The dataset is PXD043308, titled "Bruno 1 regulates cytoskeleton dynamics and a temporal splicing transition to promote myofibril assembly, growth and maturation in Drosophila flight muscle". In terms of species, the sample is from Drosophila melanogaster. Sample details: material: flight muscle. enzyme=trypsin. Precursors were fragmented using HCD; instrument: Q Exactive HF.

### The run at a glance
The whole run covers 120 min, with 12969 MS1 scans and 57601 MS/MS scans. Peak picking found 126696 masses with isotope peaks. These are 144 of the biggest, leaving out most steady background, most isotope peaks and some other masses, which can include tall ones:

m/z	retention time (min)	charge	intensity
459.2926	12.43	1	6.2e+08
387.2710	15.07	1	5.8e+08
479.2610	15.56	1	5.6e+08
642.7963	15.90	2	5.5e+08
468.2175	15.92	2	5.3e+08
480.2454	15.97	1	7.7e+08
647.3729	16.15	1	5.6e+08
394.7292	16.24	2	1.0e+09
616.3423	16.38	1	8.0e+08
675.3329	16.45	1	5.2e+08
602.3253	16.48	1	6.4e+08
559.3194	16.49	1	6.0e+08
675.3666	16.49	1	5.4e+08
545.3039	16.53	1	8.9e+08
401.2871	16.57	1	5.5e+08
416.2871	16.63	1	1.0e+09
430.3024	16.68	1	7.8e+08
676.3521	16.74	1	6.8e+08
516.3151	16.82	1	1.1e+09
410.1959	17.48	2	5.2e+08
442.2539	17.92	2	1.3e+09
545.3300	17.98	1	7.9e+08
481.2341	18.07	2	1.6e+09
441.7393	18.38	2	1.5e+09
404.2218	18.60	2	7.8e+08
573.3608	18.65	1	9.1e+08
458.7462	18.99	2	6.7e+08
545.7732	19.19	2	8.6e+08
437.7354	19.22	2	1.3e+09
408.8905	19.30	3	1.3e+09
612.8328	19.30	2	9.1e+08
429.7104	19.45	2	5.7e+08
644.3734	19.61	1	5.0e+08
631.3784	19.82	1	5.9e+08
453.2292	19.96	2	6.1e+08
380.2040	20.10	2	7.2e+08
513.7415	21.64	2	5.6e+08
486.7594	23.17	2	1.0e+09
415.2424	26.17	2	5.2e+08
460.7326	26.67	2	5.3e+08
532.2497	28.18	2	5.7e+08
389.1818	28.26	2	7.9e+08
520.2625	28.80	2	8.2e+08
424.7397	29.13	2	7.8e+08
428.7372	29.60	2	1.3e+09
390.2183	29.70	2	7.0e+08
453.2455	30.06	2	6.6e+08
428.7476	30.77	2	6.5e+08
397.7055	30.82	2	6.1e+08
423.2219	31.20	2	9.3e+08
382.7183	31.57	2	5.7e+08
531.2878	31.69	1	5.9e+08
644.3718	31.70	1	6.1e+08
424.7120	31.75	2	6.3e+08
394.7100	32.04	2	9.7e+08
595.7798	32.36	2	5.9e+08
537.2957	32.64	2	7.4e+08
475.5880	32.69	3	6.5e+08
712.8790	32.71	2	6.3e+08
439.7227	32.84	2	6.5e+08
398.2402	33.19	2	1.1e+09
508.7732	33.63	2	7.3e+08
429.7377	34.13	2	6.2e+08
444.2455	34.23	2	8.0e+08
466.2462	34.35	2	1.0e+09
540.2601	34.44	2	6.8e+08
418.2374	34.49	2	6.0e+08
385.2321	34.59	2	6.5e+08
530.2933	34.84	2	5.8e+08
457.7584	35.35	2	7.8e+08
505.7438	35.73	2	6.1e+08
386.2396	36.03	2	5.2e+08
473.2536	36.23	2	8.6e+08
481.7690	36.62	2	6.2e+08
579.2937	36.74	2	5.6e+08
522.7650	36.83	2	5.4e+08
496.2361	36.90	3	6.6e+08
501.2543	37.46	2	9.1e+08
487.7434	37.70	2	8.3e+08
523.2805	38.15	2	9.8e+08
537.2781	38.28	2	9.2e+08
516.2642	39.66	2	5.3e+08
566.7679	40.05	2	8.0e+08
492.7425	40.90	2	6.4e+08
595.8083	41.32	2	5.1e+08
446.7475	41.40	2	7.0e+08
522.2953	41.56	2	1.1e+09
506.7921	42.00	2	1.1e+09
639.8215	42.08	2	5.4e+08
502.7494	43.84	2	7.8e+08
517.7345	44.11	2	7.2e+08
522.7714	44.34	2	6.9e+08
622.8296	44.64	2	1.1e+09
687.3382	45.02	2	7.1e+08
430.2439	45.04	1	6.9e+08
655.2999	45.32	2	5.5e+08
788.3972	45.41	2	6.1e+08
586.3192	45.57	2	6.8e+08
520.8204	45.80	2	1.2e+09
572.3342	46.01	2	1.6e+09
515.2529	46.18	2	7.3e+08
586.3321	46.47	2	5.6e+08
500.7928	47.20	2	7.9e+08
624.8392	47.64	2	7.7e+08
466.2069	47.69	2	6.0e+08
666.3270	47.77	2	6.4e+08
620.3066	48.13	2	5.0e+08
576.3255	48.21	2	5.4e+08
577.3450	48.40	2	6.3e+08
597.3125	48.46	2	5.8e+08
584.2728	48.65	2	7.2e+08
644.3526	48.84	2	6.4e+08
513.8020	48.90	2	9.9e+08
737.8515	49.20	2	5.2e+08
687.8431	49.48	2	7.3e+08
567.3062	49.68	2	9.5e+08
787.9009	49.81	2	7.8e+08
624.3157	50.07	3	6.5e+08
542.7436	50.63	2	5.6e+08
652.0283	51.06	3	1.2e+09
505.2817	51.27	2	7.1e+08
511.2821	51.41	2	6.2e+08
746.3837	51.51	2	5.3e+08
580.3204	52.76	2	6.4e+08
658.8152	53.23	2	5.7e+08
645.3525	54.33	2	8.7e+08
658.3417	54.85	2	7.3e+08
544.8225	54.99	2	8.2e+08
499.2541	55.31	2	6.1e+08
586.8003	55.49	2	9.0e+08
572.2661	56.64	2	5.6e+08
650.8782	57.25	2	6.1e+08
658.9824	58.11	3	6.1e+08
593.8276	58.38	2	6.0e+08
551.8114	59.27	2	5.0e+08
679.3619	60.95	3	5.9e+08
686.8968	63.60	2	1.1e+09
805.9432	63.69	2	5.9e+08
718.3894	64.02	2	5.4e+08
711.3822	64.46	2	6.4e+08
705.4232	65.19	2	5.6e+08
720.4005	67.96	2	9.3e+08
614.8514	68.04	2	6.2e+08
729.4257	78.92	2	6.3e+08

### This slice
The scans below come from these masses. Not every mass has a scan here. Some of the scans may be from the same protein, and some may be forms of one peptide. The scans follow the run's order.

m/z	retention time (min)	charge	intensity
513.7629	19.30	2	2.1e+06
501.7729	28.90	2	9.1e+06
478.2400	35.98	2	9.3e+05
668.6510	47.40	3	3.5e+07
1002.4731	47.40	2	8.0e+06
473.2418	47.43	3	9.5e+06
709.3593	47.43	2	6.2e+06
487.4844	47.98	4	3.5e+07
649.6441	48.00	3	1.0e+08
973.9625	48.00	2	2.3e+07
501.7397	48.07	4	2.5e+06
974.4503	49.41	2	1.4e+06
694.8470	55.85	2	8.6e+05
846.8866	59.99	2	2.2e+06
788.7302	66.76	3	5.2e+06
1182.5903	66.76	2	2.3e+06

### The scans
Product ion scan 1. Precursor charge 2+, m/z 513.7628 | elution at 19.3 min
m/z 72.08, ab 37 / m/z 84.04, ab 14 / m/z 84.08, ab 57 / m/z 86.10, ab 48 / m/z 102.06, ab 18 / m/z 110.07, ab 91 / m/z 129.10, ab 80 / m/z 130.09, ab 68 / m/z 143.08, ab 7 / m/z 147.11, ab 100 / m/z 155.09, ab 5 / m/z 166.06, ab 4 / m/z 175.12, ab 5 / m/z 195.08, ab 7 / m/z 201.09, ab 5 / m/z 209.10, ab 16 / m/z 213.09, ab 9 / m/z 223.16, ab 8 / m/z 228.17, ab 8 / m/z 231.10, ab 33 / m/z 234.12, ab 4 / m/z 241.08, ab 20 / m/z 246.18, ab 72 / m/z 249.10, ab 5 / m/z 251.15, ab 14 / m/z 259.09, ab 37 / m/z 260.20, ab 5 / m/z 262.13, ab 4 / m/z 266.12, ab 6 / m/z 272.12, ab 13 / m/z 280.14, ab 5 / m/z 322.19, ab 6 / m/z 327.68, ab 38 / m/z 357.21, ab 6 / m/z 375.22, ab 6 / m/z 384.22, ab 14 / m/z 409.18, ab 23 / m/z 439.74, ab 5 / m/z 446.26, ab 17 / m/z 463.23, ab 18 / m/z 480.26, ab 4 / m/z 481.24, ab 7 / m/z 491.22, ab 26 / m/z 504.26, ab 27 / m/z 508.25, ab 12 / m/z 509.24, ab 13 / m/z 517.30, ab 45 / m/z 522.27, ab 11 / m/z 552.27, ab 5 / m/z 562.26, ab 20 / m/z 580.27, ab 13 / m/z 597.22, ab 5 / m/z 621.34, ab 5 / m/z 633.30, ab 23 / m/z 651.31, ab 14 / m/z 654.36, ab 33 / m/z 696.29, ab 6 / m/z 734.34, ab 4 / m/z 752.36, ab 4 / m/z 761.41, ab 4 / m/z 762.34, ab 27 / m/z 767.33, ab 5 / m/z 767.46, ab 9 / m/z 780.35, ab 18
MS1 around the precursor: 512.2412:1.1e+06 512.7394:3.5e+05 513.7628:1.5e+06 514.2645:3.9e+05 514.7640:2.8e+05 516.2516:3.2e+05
Assignments: 72.08: imm. V; 84.04: imm. E-18; 84.08: imm. K-17; 86.10: imm. L/I; 102.06: imm. E; 110.07: imm. H; 129.10: y1-18; 130.09: y1-17; 147.11: y1; 249.10: b2-17; 260.20: y2; 266.12: b2; 597.22: b5; 696.29: b6; 761.41: y7; 767.33: b7
Leading candidate: HQSDEVAIK [0.99]
Protein: LYR motif-containing protein 2 (CG13191, Q6IGM9)

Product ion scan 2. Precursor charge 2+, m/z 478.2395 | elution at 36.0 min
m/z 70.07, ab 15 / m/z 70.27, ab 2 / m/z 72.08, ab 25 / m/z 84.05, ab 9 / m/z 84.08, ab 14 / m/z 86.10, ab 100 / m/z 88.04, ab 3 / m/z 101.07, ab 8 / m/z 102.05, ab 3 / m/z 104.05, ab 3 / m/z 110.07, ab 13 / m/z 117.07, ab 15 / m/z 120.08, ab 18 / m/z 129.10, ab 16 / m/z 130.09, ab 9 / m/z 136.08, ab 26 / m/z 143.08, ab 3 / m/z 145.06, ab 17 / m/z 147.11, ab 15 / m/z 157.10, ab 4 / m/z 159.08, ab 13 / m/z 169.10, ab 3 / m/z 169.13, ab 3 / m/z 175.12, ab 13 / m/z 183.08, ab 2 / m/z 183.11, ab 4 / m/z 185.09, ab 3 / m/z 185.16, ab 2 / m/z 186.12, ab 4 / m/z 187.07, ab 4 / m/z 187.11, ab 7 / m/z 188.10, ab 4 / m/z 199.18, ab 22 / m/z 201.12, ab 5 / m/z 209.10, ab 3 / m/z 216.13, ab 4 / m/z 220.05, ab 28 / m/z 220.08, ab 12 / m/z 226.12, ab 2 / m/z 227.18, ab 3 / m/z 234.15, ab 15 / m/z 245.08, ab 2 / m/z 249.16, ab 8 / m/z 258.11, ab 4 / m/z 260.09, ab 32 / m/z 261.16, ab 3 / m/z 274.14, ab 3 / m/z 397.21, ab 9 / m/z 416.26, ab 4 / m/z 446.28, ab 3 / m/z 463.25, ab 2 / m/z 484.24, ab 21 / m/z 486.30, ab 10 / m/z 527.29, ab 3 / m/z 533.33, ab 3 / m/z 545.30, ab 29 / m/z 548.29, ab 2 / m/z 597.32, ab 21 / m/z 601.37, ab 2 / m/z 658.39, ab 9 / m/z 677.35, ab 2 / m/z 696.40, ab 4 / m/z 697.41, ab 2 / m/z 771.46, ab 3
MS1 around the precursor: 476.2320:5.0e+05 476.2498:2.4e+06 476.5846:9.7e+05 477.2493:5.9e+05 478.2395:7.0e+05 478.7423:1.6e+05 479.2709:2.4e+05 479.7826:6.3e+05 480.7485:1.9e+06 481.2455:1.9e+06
Assignments: 72.08: imm. V; 84.08: imm. K-17; 86.10: imm. L/I; 88.04: imm. D; 117.07: a2; 129.10: y1-18; 130.09: y1-17; 136.08: imm. Y; 145.06: b2; 147.11: y1; 183.11: internal-LS-18; 201.12: internal-LS; 216.13: y2-18; 234.15: y2; 260.09: b3; 397.21: y3; 484.24: y4; 597.32: y5; 696.40: y6
Leading candidate: SGDVLSYSK [0.99]
Protein: Small ribosomal subunit protein mS40 (mRpS18B, Q9VIN9)

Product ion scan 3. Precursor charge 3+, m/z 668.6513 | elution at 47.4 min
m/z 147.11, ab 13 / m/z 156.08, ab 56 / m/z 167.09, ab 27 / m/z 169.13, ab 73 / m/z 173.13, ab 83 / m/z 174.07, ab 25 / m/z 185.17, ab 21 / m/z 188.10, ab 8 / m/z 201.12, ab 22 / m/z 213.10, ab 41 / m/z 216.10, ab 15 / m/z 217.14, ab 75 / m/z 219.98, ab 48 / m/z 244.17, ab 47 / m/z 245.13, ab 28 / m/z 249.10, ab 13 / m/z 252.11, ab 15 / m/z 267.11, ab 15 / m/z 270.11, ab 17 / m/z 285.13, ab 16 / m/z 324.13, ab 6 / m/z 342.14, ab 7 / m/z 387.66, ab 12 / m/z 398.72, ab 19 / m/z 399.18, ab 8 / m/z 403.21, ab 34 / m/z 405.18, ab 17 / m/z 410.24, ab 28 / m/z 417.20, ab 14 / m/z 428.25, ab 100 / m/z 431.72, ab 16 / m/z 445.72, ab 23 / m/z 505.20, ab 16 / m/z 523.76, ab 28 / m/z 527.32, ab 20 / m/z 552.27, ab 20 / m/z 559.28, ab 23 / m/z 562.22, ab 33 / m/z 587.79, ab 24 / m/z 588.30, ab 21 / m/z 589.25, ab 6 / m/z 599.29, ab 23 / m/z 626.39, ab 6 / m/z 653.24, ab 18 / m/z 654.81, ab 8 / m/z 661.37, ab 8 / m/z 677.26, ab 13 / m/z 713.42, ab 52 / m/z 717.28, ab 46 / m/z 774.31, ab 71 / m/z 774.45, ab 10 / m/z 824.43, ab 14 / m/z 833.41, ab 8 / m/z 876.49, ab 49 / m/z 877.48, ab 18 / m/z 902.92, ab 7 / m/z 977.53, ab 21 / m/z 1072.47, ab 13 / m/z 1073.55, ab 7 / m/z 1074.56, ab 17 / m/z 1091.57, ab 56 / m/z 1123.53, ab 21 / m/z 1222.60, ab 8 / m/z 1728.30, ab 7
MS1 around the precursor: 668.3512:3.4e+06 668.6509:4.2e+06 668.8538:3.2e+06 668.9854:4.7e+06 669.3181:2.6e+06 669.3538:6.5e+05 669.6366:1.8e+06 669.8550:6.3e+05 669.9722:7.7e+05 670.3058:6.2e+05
Assignments: 173.13: a2; 201.12: b2; 213.10: y1; 270.11: internal-PDG; 324.13: y2-18; 342.14: y2; 387.66: y6^2; 399.18: internal-FHN; 417.20: b7^2; 505.20: y3; 523.76: b9^2; 559.28: b10^2; 562.22: y4; 599.29: b5; 654.81: y11^2; 677.26: y5; 774.31: y6; 833.41: b7; 1072.47: y9
Leading candidate: SLFHNPHVNALPDGYEH[+57.0215] [0.45] / SLFHNPHVNALPDGYE[+57.0215]H [0.25]
Localization is not certain.
Protein: Levy, isoform A (levy, Q9W1N3), if the peptide is right

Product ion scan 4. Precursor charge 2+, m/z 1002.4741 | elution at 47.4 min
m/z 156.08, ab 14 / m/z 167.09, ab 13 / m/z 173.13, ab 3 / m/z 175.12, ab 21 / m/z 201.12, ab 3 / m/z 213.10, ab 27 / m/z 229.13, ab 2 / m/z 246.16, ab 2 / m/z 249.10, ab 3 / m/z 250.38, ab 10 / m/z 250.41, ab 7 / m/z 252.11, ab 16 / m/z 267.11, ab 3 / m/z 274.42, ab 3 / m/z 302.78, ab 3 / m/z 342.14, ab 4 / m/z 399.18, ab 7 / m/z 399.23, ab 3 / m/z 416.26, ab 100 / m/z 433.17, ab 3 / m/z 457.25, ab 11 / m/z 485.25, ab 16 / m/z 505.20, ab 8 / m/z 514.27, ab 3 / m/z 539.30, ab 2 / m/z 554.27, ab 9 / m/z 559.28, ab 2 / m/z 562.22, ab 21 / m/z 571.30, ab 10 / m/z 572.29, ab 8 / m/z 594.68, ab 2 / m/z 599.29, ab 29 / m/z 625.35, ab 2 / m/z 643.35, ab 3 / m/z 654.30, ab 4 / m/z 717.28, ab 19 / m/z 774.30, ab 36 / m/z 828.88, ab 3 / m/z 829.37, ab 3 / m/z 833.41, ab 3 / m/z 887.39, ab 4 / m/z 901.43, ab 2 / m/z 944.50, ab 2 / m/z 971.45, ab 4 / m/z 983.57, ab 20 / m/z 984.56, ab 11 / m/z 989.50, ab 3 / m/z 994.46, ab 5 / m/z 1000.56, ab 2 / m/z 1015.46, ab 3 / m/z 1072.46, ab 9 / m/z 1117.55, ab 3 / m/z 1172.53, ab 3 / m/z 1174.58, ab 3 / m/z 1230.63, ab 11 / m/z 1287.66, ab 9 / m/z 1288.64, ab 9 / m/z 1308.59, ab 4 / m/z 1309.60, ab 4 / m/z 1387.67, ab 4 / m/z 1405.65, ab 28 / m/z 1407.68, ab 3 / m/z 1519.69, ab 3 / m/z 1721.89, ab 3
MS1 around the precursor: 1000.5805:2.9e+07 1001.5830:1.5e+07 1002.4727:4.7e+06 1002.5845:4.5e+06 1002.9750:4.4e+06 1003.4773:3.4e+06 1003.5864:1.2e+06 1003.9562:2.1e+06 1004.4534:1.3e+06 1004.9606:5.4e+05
Assignments: 173.13: a2; 201.12: b2; 213.10: y1; 342.14: y2; 399.18: internal-FHN; 433.17: internal-PDGY; 457.25: a4; 485.25: b4; 505.20: y3; 559.28: b10^2; 562.22: y4; 571.30: a5; 599.29: b5; 774.30: y6; 828.88: y14^2; 829.37: y14^2 M+1; 833.41: b7; 887.39: y7; 1072.46: y9; 1117.55: b10; 1230.63: b11; 1308.59: y11; 1309.60: y11 M+1; 1405.65: y12; 1519.69: y13
Leading candidate: SLFHNPHVNALPDGYEH[+57.0215] [0.50] / SLFHNPHVNALPDGYE[+57.0215]H [0.20]
Localization is not certain.
Protein: Levy, isoform A (levy, Q9W1N3), if the peptide is right

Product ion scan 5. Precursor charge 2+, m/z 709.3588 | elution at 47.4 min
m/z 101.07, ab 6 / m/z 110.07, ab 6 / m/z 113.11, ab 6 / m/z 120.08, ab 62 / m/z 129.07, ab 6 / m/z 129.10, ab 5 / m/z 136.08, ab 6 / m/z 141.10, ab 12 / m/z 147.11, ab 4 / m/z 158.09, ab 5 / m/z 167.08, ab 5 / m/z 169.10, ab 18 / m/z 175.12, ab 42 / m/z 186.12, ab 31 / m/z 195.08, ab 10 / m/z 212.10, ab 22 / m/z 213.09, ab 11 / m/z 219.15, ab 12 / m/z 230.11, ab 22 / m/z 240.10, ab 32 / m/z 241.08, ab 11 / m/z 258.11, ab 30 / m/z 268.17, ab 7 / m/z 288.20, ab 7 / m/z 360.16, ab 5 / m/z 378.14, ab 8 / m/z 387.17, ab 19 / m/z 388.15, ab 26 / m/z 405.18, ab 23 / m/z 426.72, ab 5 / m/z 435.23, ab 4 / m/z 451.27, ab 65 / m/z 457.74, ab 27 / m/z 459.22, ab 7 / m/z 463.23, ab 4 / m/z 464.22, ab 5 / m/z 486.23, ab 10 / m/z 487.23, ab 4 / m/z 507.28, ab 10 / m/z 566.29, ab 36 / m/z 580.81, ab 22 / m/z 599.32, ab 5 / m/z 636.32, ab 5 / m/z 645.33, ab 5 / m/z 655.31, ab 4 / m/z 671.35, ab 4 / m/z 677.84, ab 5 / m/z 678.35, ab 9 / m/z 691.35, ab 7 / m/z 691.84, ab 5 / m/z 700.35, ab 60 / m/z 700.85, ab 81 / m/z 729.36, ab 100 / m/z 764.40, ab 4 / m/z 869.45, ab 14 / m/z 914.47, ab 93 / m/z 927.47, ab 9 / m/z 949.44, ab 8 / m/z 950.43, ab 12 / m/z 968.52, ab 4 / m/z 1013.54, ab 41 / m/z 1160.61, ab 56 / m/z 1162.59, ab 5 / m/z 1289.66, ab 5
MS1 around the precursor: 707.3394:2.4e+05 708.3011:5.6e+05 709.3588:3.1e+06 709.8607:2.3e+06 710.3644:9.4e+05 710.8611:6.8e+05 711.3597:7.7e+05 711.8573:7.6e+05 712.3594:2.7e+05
Assignments: 101.07: a1; 120.08: imm. F; 136.08: imm. Y; 158.09: y1-17; 175.12: y1; 230.11: a2; 240.10: b2-18; 241.08: b2-17; 258.11: b2; 288.20: y2; 387.17: b3-18; 388.15: b3-17; 405.18: b3; 426.72: b6^2; 451.27: y3; 457.74: y6^2; 486.23: b4-18; 507.28: y7^2; 566.29: y4; 580.81: y8^2; 636.32: y9-18^2; 645.33: y9^2; 671.35: b5-18; 700.35: prec-18^2; 700.85: prec-17^2; 729.36: y5; 914.47: y6; 949.44: b7-18; 950.43: b7-17; 1013.54: y7; 1160.61: y8; 1289.66: y9
Leading candidate: QEFVK[+57.0215]YDYLR [0.90]
Protein: Levy, isoform A (levy, Q9W1N3)

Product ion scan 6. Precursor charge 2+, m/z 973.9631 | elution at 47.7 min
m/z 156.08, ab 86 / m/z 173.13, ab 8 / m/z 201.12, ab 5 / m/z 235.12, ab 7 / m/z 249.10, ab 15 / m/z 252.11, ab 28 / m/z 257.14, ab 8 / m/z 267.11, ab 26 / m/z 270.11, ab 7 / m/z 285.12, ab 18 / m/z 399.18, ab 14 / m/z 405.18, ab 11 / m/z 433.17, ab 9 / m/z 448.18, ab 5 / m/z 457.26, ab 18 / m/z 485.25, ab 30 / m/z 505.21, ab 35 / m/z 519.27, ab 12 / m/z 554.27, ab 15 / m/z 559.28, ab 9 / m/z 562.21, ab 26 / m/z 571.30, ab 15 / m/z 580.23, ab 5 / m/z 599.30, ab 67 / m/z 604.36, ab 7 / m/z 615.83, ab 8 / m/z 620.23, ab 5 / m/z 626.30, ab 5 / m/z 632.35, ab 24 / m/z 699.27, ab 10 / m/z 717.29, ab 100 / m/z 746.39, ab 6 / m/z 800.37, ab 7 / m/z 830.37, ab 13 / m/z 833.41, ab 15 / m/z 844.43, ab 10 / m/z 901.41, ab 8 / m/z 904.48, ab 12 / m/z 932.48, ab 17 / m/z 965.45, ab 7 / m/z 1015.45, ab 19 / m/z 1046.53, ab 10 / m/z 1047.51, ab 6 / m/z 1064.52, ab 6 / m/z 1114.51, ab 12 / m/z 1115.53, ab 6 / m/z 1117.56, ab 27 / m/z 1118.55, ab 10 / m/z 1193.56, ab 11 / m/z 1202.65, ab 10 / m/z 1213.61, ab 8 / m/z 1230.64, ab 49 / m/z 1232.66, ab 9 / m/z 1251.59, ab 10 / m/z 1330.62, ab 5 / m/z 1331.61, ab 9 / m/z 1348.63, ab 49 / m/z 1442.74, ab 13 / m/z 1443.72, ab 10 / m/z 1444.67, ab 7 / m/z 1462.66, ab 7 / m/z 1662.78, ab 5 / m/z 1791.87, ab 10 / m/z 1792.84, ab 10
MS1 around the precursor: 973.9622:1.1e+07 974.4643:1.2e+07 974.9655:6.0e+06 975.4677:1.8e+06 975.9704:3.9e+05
Assignments: 156.08: y1; 173.13: a2; 201.12: b2; 235.12: internal-PH; 252.11: internal-HN; 267.11: y2-18; 270.11: internal-PDG; 285.12: y2; 399.18: internal-FHN; 433.17: internal-PDGY; 448.18: y3; 457.26: a4; 485.25: b4; 505.21: y4; 519.27: internal-PHVNA; 559.28: b10^2; 562.21: internal-PDGYE; 571.30: a5; 599.30: b5; 615.83: b11^2; 620.23: y5; 626.30: y11^2; 632.35: internal-PHVNAL; 699.27: y6-18; 717.29: y6; 800.37: y14^2; 830.37: y7; 833.41: b7; 901.41: y8; 904.48: a8; 932.48: b8; 965.45: prec-17^2; 1015.45: y9; 1046.53: b9; 1114.51: y10; 1117.56: b10; 1202.65: a11; 1213.61: b11-17; 1230.64: b11; 1251.59: y11; 1330.62: y12-18; 1331.61: y12-17; 1348.63: y12; 1442.74: b13; 1444.67: y13-18; 1462.66: y13; 1662.78: b15; 1791.87: b16
Leading candidate: SLFHNPHVNALPDGYEH [0.99]
Protein: Levy, isoform A (levy, Q9W1N3)

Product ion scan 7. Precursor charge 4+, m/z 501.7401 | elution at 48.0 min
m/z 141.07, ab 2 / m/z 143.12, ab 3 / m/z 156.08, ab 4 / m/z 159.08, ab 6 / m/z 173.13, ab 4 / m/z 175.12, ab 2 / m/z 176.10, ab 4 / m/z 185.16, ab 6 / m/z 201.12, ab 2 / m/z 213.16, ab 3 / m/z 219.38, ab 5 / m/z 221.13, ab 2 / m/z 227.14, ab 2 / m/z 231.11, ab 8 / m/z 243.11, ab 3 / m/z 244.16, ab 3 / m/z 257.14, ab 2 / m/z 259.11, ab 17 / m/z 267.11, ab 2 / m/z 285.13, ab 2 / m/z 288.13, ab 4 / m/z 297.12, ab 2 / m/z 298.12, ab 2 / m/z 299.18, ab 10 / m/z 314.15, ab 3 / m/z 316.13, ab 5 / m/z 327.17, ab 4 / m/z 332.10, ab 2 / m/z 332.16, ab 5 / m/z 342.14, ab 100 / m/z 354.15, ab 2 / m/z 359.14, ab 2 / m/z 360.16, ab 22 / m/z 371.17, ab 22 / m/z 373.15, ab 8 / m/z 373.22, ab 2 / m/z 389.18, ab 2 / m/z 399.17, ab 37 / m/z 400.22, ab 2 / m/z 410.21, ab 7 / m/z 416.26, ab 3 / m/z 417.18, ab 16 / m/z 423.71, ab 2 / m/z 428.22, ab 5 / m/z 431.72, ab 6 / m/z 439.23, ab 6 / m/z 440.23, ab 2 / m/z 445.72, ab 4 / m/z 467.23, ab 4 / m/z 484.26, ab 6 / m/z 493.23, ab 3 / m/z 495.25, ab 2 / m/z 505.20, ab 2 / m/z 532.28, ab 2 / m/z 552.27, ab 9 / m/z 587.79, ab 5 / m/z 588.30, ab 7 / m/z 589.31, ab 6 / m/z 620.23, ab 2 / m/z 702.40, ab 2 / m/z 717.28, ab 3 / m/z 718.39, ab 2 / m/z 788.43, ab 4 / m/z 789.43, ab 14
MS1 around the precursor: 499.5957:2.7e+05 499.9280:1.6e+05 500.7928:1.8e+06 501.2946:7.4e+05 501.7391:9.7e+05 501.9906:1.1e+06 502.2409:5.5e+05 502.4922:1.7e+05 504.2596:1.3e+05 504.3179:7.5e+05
Assignments: 156.08: y1; 173.13: a2; 201.12: b2; 267.11: y2-18; 359.14: y6^2; 445.72: b7^2; 495.25: b8^2; 505.20: y4; 552.27: b9^2; 587.79: b10^2; 620.23: y5; 717.28: y6
Leading candidate: SLFHNPH[+57.0215]VNALPDGYEH [0.20] / SLFH[+57.0215]NPHVNALPDGYEH [0.15]
Localization is not certain.
Protein: Levy, isoform A (levy, Q9W1N3), if the peptide is right

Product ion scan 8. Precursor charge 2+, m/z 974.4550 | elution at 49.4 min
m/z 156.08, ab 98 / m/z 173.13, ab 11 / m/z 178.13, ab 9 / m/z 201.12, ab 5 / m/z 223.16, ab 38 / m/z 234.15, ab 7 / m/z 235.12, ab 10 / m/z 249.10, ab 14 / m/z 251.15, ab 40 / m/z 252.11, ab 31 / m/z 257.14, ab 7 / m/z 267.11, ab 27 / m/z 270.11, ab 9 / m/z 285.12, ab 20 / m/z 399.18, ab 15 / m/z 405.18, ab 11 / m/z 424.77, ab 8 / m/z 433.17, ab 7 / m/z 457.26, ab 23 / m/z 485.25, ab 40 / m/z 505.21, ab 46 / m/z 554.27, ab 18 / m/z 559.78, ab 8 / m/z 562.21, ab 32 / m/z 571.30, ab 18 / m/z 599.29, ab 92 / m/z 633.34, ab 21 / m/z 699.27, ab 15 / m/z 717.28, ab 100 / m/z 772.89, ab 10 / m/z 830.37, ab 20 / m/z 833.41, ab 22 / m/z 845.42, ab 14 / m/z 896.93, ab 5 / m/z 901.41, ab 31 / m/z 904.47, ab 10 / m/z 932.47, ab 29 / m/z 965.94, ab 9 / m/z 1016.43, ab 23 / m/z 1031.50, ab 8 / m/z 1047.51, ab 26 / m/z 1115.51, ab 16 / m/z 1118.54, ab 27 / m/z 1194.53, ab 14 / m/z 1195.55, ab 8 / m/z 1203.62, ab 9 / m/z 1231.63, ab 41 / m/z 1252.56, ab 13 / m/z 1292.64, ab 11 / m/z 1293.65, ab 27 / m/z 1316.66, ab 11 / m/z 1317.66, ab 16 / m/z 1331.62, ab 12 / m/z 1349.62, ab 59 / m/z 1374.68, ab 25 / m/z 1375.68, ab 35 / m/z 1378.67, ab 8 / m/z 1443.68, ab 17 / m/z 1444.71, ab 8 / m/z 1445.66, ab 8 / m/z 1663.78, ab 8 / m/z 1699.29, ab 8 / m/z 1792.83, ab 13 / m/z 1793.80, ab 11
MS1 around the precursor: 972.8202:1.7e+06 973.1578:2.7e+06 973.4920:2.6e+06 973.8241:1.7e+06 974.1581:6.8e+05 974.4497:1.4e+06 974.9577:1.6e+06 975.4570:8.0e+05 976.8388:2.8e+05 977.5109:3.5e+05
Compared with scan 6, the neutral mass is about 0.98 Da heavier. Recurring here: that scan's b7, b8, y1, y2, y4, y6, y7 and y8. Shifted by that mass, divided by the ion's charge: scan 6's b9 to 1047.51, b10 to 1118.54, b10^2 to 559.78, b11 to 1231.63, b15 to 1663.78.
Assignments: 156.08: y1; 173.13: a2; 201.12: b2; 235.12: internal-PH; 252.11: internal-HN; 267.11: y2-18; 270.11: internal-PDG; 285.12: y2; 399.18: internal-FHN; 433.17: internal-PDGY; 457.26: a4; 485.25: b4; 505.21: y4; 559.78: b10^2; 562.21: internal-PDGYE; 571.30: a5; 599.29: b5; 633.34: internal-PHVN[+0.9840]AL; 699.27: y6-18; 717.28: y6; 830.37: y7; 833.41: b7; 896.93: b16^2; 901.41: y8; 904.47: a8; 932.47: b8; 965.94: prec-17^2; 1016.43: y9; 1047.51: b9; 1115.51: y10; 1118.54: b10; 1203.62: a11; 1231.63: b11; 1252.56: y11; 1331.62: y12-18; 1349.62: y12; 1445.66: y13-18; 1663.78: b15; 1792.83: b16
Leading candidate: SLFHNPHVN[+0.9840]ALPDGYEH [0.99]
Protein: Levy, isoform A (levy, Q9W1N3)

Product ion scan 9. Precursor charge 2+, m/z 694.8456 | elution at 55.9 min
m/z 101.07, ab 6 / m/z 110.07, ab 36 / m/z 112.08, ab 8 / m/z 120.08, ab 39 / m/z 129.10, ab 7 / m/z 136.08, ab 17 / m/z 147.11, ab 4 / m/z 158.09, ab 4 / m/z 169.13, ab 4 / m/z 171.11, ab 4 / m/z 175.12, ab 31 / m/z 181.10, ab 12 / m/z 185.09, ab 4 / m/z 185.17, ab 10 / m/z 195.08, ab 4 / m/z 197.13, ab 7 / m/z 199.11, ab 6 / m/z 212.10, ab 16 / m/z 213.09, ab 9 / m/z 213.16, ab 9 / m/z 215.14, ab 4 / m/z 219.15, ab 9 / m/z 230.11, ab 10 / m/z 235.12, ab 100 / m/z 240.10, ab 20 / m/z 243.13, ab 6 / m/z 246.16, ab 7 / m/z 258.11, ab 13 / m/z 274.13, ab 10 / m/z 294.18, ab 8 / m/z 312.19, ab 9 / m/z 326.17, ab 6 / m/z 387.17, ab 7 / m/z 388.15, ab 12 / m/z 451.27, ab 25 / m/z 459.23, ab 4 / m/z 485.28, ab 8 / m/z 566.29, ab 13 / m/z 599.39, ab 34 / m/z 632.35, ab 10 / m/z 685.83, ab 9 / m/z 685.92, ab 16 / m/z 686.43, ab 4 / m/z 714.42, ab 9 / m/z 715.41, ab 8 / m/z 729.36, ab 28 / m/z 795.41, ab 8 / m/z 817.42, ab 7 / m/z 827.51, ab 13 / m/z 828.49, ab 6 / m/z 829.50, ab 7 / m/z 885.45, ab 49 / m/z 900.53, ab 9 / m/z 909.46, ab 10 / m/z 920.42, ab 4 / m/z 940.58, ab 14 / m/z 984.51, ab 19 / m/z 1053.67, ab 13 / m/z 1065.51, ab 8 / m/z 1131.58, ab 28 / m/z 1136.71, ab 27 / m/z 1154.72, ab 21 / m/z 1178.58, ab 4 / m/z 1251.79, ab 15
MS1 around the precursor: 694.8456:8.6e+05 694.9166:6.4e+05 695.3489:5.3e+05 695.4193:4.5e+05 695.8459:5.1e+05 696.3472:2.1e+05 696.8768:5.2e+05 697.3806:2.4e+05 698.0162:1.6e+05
Compared with scan 5, the neutral mass is about 29.03 Da lighter. Recurring here: scan 5's b2, y1, y3, y4 and y5. Moved by the same mass: that scan's y6 to 885.45, y7 to 984.51, y8 to 1131.58.
Assignments: 101.07: a1; 120.08: imm. F; 136.08: imm. Y; 158.09: y1-17; 175.12: y1; 230.11: a2; 240.10: b2-18; 258.11: b2; 387.17: b3-18; 388.15: b3-17; 451.27: y3; 566.29: y4; 729.36: y5; 885.45: y6; 920.42: b7-18; 984.51: y7; 1131.58: y8
Leading candidate: QEFVK[+27.9949]YDYLR [0.90]
Protein: Levy, isoform A (levy, Q9W1N3)

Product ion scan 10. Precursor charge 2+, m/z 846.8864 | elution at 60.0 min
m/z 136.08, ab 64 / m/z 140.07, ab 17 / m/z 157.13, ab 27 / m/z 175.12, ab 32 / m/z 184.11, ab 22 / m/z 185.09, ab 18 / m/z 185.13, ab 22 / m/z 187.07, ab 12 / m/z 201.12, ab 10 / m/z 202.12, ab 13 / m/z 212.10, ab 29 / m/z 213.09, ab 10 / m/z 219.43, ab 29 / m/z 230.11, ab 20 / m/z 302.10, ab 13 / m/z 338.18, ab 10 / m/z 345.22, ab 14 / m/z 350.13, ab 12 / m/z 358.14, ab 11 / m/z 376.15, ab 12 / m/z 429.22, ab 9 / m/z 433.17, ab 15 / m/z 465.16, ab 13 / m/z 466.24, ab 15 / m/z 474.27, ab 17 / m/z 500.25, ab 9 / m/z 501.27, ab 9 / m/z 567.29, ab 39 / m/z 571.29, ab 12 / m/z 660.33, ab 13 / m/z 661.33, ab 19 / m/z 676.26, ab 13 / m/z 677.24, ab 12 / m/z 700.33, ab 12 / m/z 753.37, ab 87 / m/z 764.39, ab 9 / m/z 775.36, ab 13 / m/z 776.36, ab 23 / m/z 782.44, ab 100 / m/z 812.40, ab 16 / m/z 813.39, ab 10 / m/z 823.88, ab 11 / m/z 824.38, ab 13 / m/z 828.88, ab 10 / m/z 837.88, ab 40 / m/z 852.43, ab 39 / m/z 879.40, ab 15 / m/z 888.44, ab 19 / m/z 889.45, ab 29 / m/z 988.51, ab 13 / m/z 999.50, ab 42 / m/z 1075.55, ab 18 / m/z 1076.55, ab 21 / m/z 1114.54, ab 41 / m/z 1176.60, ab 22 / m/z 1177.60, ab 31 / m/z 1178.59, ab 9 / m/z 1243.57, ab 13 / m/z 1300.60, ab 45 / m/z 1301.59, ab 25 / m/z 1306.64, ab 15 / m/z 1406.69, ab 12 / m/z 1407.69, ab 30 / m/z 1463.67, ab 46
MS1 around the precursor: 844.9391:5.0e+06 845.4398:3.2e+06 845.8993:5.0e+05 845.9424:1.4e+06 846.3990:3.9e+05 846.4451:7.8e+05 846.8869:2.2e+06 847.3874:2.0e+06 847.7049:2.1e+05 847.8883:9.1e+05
Assignments: 136.08: imm. Y; 175.12: y1; 187.07: internal-GE; 202.12: a2; 212.10: b2-18; 213.09: b2-17; 230.11: b2; 302.10: internal-GED; 338.18: y2; 350.13: internal-YGE; 376.15: b3-17; 433.17: b4-17; 465.16: internal-YGED; 466.24: y3; 500.25: y7^2; 567.29: y4; 676.26: b6-18; 677.24: b6-17; 753.37: y5; 837.88: prec-18^2; 852.43: y6; 999.50: y7; 1114.54: y8; 1243.57: y9; 1300.60: y10; 1463.67: y11
Leading candidate: QTYGEDFVWTQYR [0.99]
Protein: Small ribosomal subunit protein mS40 (mRpS18B, Q9VIN9)

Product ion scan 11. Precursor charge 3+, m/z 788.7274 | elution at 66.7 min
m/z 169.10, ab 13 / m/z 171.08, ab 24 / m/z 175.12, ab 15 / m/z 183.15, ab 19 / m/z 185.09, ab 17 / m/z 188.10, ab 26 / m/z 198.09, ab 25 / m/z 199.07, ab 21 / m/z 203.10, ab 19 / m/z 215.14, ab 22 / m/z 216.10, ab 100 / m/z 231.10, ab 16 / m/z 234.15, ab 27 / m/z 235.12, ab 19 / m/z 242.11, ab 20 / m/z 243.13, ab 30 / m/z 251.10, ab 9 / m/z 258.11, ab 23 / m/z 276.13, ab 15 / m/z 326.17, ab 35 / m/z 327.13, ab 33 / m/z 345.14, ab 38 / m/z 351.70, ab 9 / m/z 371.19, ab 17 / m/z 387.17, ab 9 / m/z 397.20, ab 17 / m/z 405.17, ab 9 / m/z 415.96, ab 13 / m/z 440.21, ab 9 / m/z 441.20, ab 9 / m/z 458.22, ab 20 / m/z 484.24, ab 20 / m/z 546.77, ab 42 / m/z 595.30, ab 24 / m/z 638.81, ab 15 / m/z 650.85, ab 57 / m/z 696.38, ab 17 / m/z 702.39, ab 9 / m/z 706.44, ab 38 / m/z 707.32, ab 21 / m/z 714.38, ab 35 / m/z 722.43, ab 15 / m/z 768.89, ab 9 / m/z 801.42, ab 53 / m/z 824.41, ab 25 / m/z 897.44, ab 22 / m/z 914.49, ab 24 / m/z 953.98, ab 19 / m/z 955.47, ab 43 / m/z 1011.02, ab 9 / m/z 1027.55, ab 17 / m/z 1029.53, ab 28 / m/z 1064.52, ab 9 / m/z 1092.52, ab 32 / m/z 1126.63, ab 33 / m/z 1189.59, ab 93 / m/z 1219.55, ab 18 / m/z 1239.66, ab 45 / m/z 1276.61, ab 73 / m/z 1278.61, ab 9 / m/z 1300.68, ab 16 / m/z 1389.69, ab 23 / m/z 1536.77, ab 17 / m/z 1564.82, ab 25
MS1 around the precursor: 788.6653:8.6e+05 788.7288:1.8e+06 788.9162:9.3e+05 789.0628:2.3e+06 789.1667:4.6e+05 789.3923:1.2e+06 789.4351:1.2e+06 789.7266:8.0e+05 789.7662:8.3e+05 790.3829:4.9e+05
Relative to scan 2, the neutral mass is about 1408.70 Da heavier. Shared peaks include that scan's y2, y3, y4 and y6.
Assignments: 185.09: internal-SP; 188.10: a2; 198.09: b2-18; 199.07: b2-17; 203.10: internal-TE-28; 215.14: internal-EL-28; 216.10: b2; 231.10: internal-TE; 234.15: y2; 235.12: internal-PH; 243.13: internal-EL; 251.10: internal-SY; 258.11: internal-EQ; 276.13: internal-QF; 327.13: b3-18; 345.14: b3; 371.19: internal-LEQ; 387.17: internal-EQF-18; 397.20: y3; 405.17: internal-EQF; 440.21: b4-18; 441.20: b4-17; 458.22: b4; 484.24: y4; 546.77: y10^2; 595.30: y11^2; 638.81: y12^2; 696.38: y6; 768.89: y14^2; 824.41: y15-17^2; 897.44: y16^2; 953.98: y17^2; 955.47: y9; 1092.52: y10; 1189.59: y11; 1276.61: y12; 1389.69: y13; 1536.77: y14
Leading candidate: NTELLEQFISPHSGDVLSYSK [0.99]
Protein: Small ribosomal subunit protein mS40 (mRpS18B, Q9VIN9)

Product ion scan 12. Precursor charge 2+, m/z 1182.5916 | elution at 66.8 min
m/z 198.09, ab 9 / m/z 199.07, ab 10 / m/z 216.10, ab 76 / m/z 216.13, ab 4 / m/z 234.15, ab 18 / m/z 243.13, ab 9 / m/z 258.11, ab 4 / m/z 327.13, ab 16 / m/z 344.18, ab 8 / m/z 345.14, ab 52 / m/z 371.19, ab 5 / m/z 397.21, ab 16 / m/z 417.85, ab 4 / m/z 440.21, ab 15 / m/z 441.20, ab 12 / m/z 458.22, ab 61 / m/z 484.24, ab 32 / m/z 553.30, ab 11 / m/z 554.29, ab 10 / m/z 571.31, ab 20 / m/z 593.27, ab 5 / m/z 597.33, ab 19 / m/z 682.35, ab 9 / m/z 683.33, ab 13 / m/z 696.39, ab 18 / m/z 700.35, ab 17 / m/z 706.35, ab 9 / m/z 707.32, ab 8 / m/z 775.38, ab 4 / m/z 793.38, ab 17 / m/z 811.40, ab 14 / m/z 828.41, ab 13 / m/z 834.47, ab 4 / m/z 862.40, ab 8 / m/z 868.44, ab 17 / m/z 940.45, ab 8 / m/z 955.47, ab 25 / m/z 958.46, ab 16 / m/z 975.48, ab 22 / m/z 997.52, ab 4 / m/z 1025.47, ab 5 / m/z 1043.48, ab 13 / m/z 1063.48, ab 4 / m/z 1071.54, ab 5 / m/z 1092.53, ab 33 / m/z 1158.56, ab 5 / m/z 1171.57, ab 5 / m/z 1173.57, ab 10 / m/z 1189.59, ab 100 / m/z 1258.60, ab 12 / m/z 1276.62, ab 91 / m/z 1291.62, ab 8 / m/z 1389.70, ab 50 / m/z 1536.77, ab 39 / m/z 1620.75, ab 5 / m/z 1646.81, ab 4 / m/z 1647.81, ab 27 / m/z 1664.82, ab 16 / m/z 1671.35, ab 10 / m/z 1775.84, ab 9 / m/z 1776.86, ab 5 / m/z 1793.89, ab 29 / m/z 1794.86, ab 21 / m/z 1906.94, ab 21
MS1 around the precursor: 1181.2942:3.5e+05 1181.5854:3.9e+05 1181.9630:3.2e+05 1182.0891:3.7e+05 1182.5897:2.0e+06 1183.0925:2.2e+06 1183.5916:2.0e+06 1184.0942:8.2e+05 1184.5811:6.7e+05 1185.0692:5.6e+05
Same neutral mass as scan 11, in a different charge state and at about the same time. Shared peaks include scan 11's y4, y6, y9, y10, y11, y12, y13 and y14.
Assignments: 198.09: b2-18; 199.07: b2-17; 216.10: b2; 216.13: y2-18; 234.15: y2; 243.13: internal-EL; 258.11: internal-EQ; 327.13: b3-18; 344.18: internal-TEL; 345.14: b3; 371.19: internal-LEQ; 397.21: y3; 440.21: b4-18; 441.20: b4-17; 458.22: b4; 484.24: y4; 553.30: b5-18; 554.29: b5-17; 571.31: b5; 593.27: internal-PHSGDV; 597.33: y5; 682.35: b6-18; 683.33: b6-17; 696.39: y6; 700.35: b6; 828.41: b7; 868.44: y8; 955.47: y9; 958.46: b8-17; 975.48: b8; 1071.54: b9-17; 1092.53: y10; 1158.56: b10-17; 1171.57: y11-18; 1189.59: y11; 1258.60: y12-18; 1276.62: y12; 1389.70: y13; 1536.77: y14; 1646.81: y15-18; 1647.81: y15-17; 1664.82: y15; 1793.89: y16; 1906.94: y17
Leading candidate: NTELLEQFISPHSGDVLSYSK [0.99]
Protein: Small ribosomal subunit protein mS40 (mRpS18B, Q9VIN9)

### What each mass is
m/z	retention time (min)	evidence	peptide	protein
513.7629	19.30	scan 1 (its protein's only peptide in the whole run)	HQSDEVAIK	LYR motif-containing protein 2 (Q6IGM9) (rests on one peptide)
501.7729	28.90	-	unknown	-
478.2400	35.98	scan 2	SGDVLSYSK	mRpS18B
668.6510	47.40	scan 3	SLFHNPHVNALPDGYEH[+57.0215] (only a guess)	levy, if the peptide is right
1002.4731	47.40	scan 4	SLFHNPHVNALPDGYEH[+57.0215] (uncertain)	levy, if the peptide is right
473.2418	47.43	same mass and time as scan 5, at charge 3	QEFVK[+57.0215]YDYLR	levy
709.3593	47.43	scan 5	QEFVK[+57.0215]YDYLR	levy
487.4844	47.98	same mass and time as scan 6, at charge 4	SLFHNPHVNALPDGYEH	levy
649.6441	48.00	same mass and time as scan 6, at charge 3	SLFHNPHVNALPDGYEH	levy
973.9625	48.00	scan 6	SLFHNPHVNALPDGYEH	levy
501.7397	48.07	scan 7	SLFHNPH[+57.0215]VNALPDGYEH (only a guess)	levy, if the peptide is right
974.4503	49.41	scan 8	SLFHNPHVN[+0.9840]ALPDGYEH	levy
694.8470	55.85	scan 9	QEFVK[+27.9949]YDYLR	levy
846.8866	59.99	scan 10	QTYGEDFVWTQYR	mRpS18B
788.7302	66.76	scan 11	NTELLEQFISPHSGDVLSYSK	mRpS18B
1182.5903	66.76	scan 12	NTELLEQFISPHSGDVLSYSK	mRpS18B

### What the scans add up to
- Scans 2, 10, 11 and 12: 3 peptides of Small ribosomal subunit protein mS40 (mRpS18B, Q9VIN9). These scans cover residues 83-95 and 137-157 of its 204 residues.
- Scans 5, 6, 8 and 9: 2 peptides of Levy, isoform A (levy, Q9W1N3). These scans cover residues 70-79 and 93-109 of its 109 residues. Scans 3, 4 and 7 may belong here too.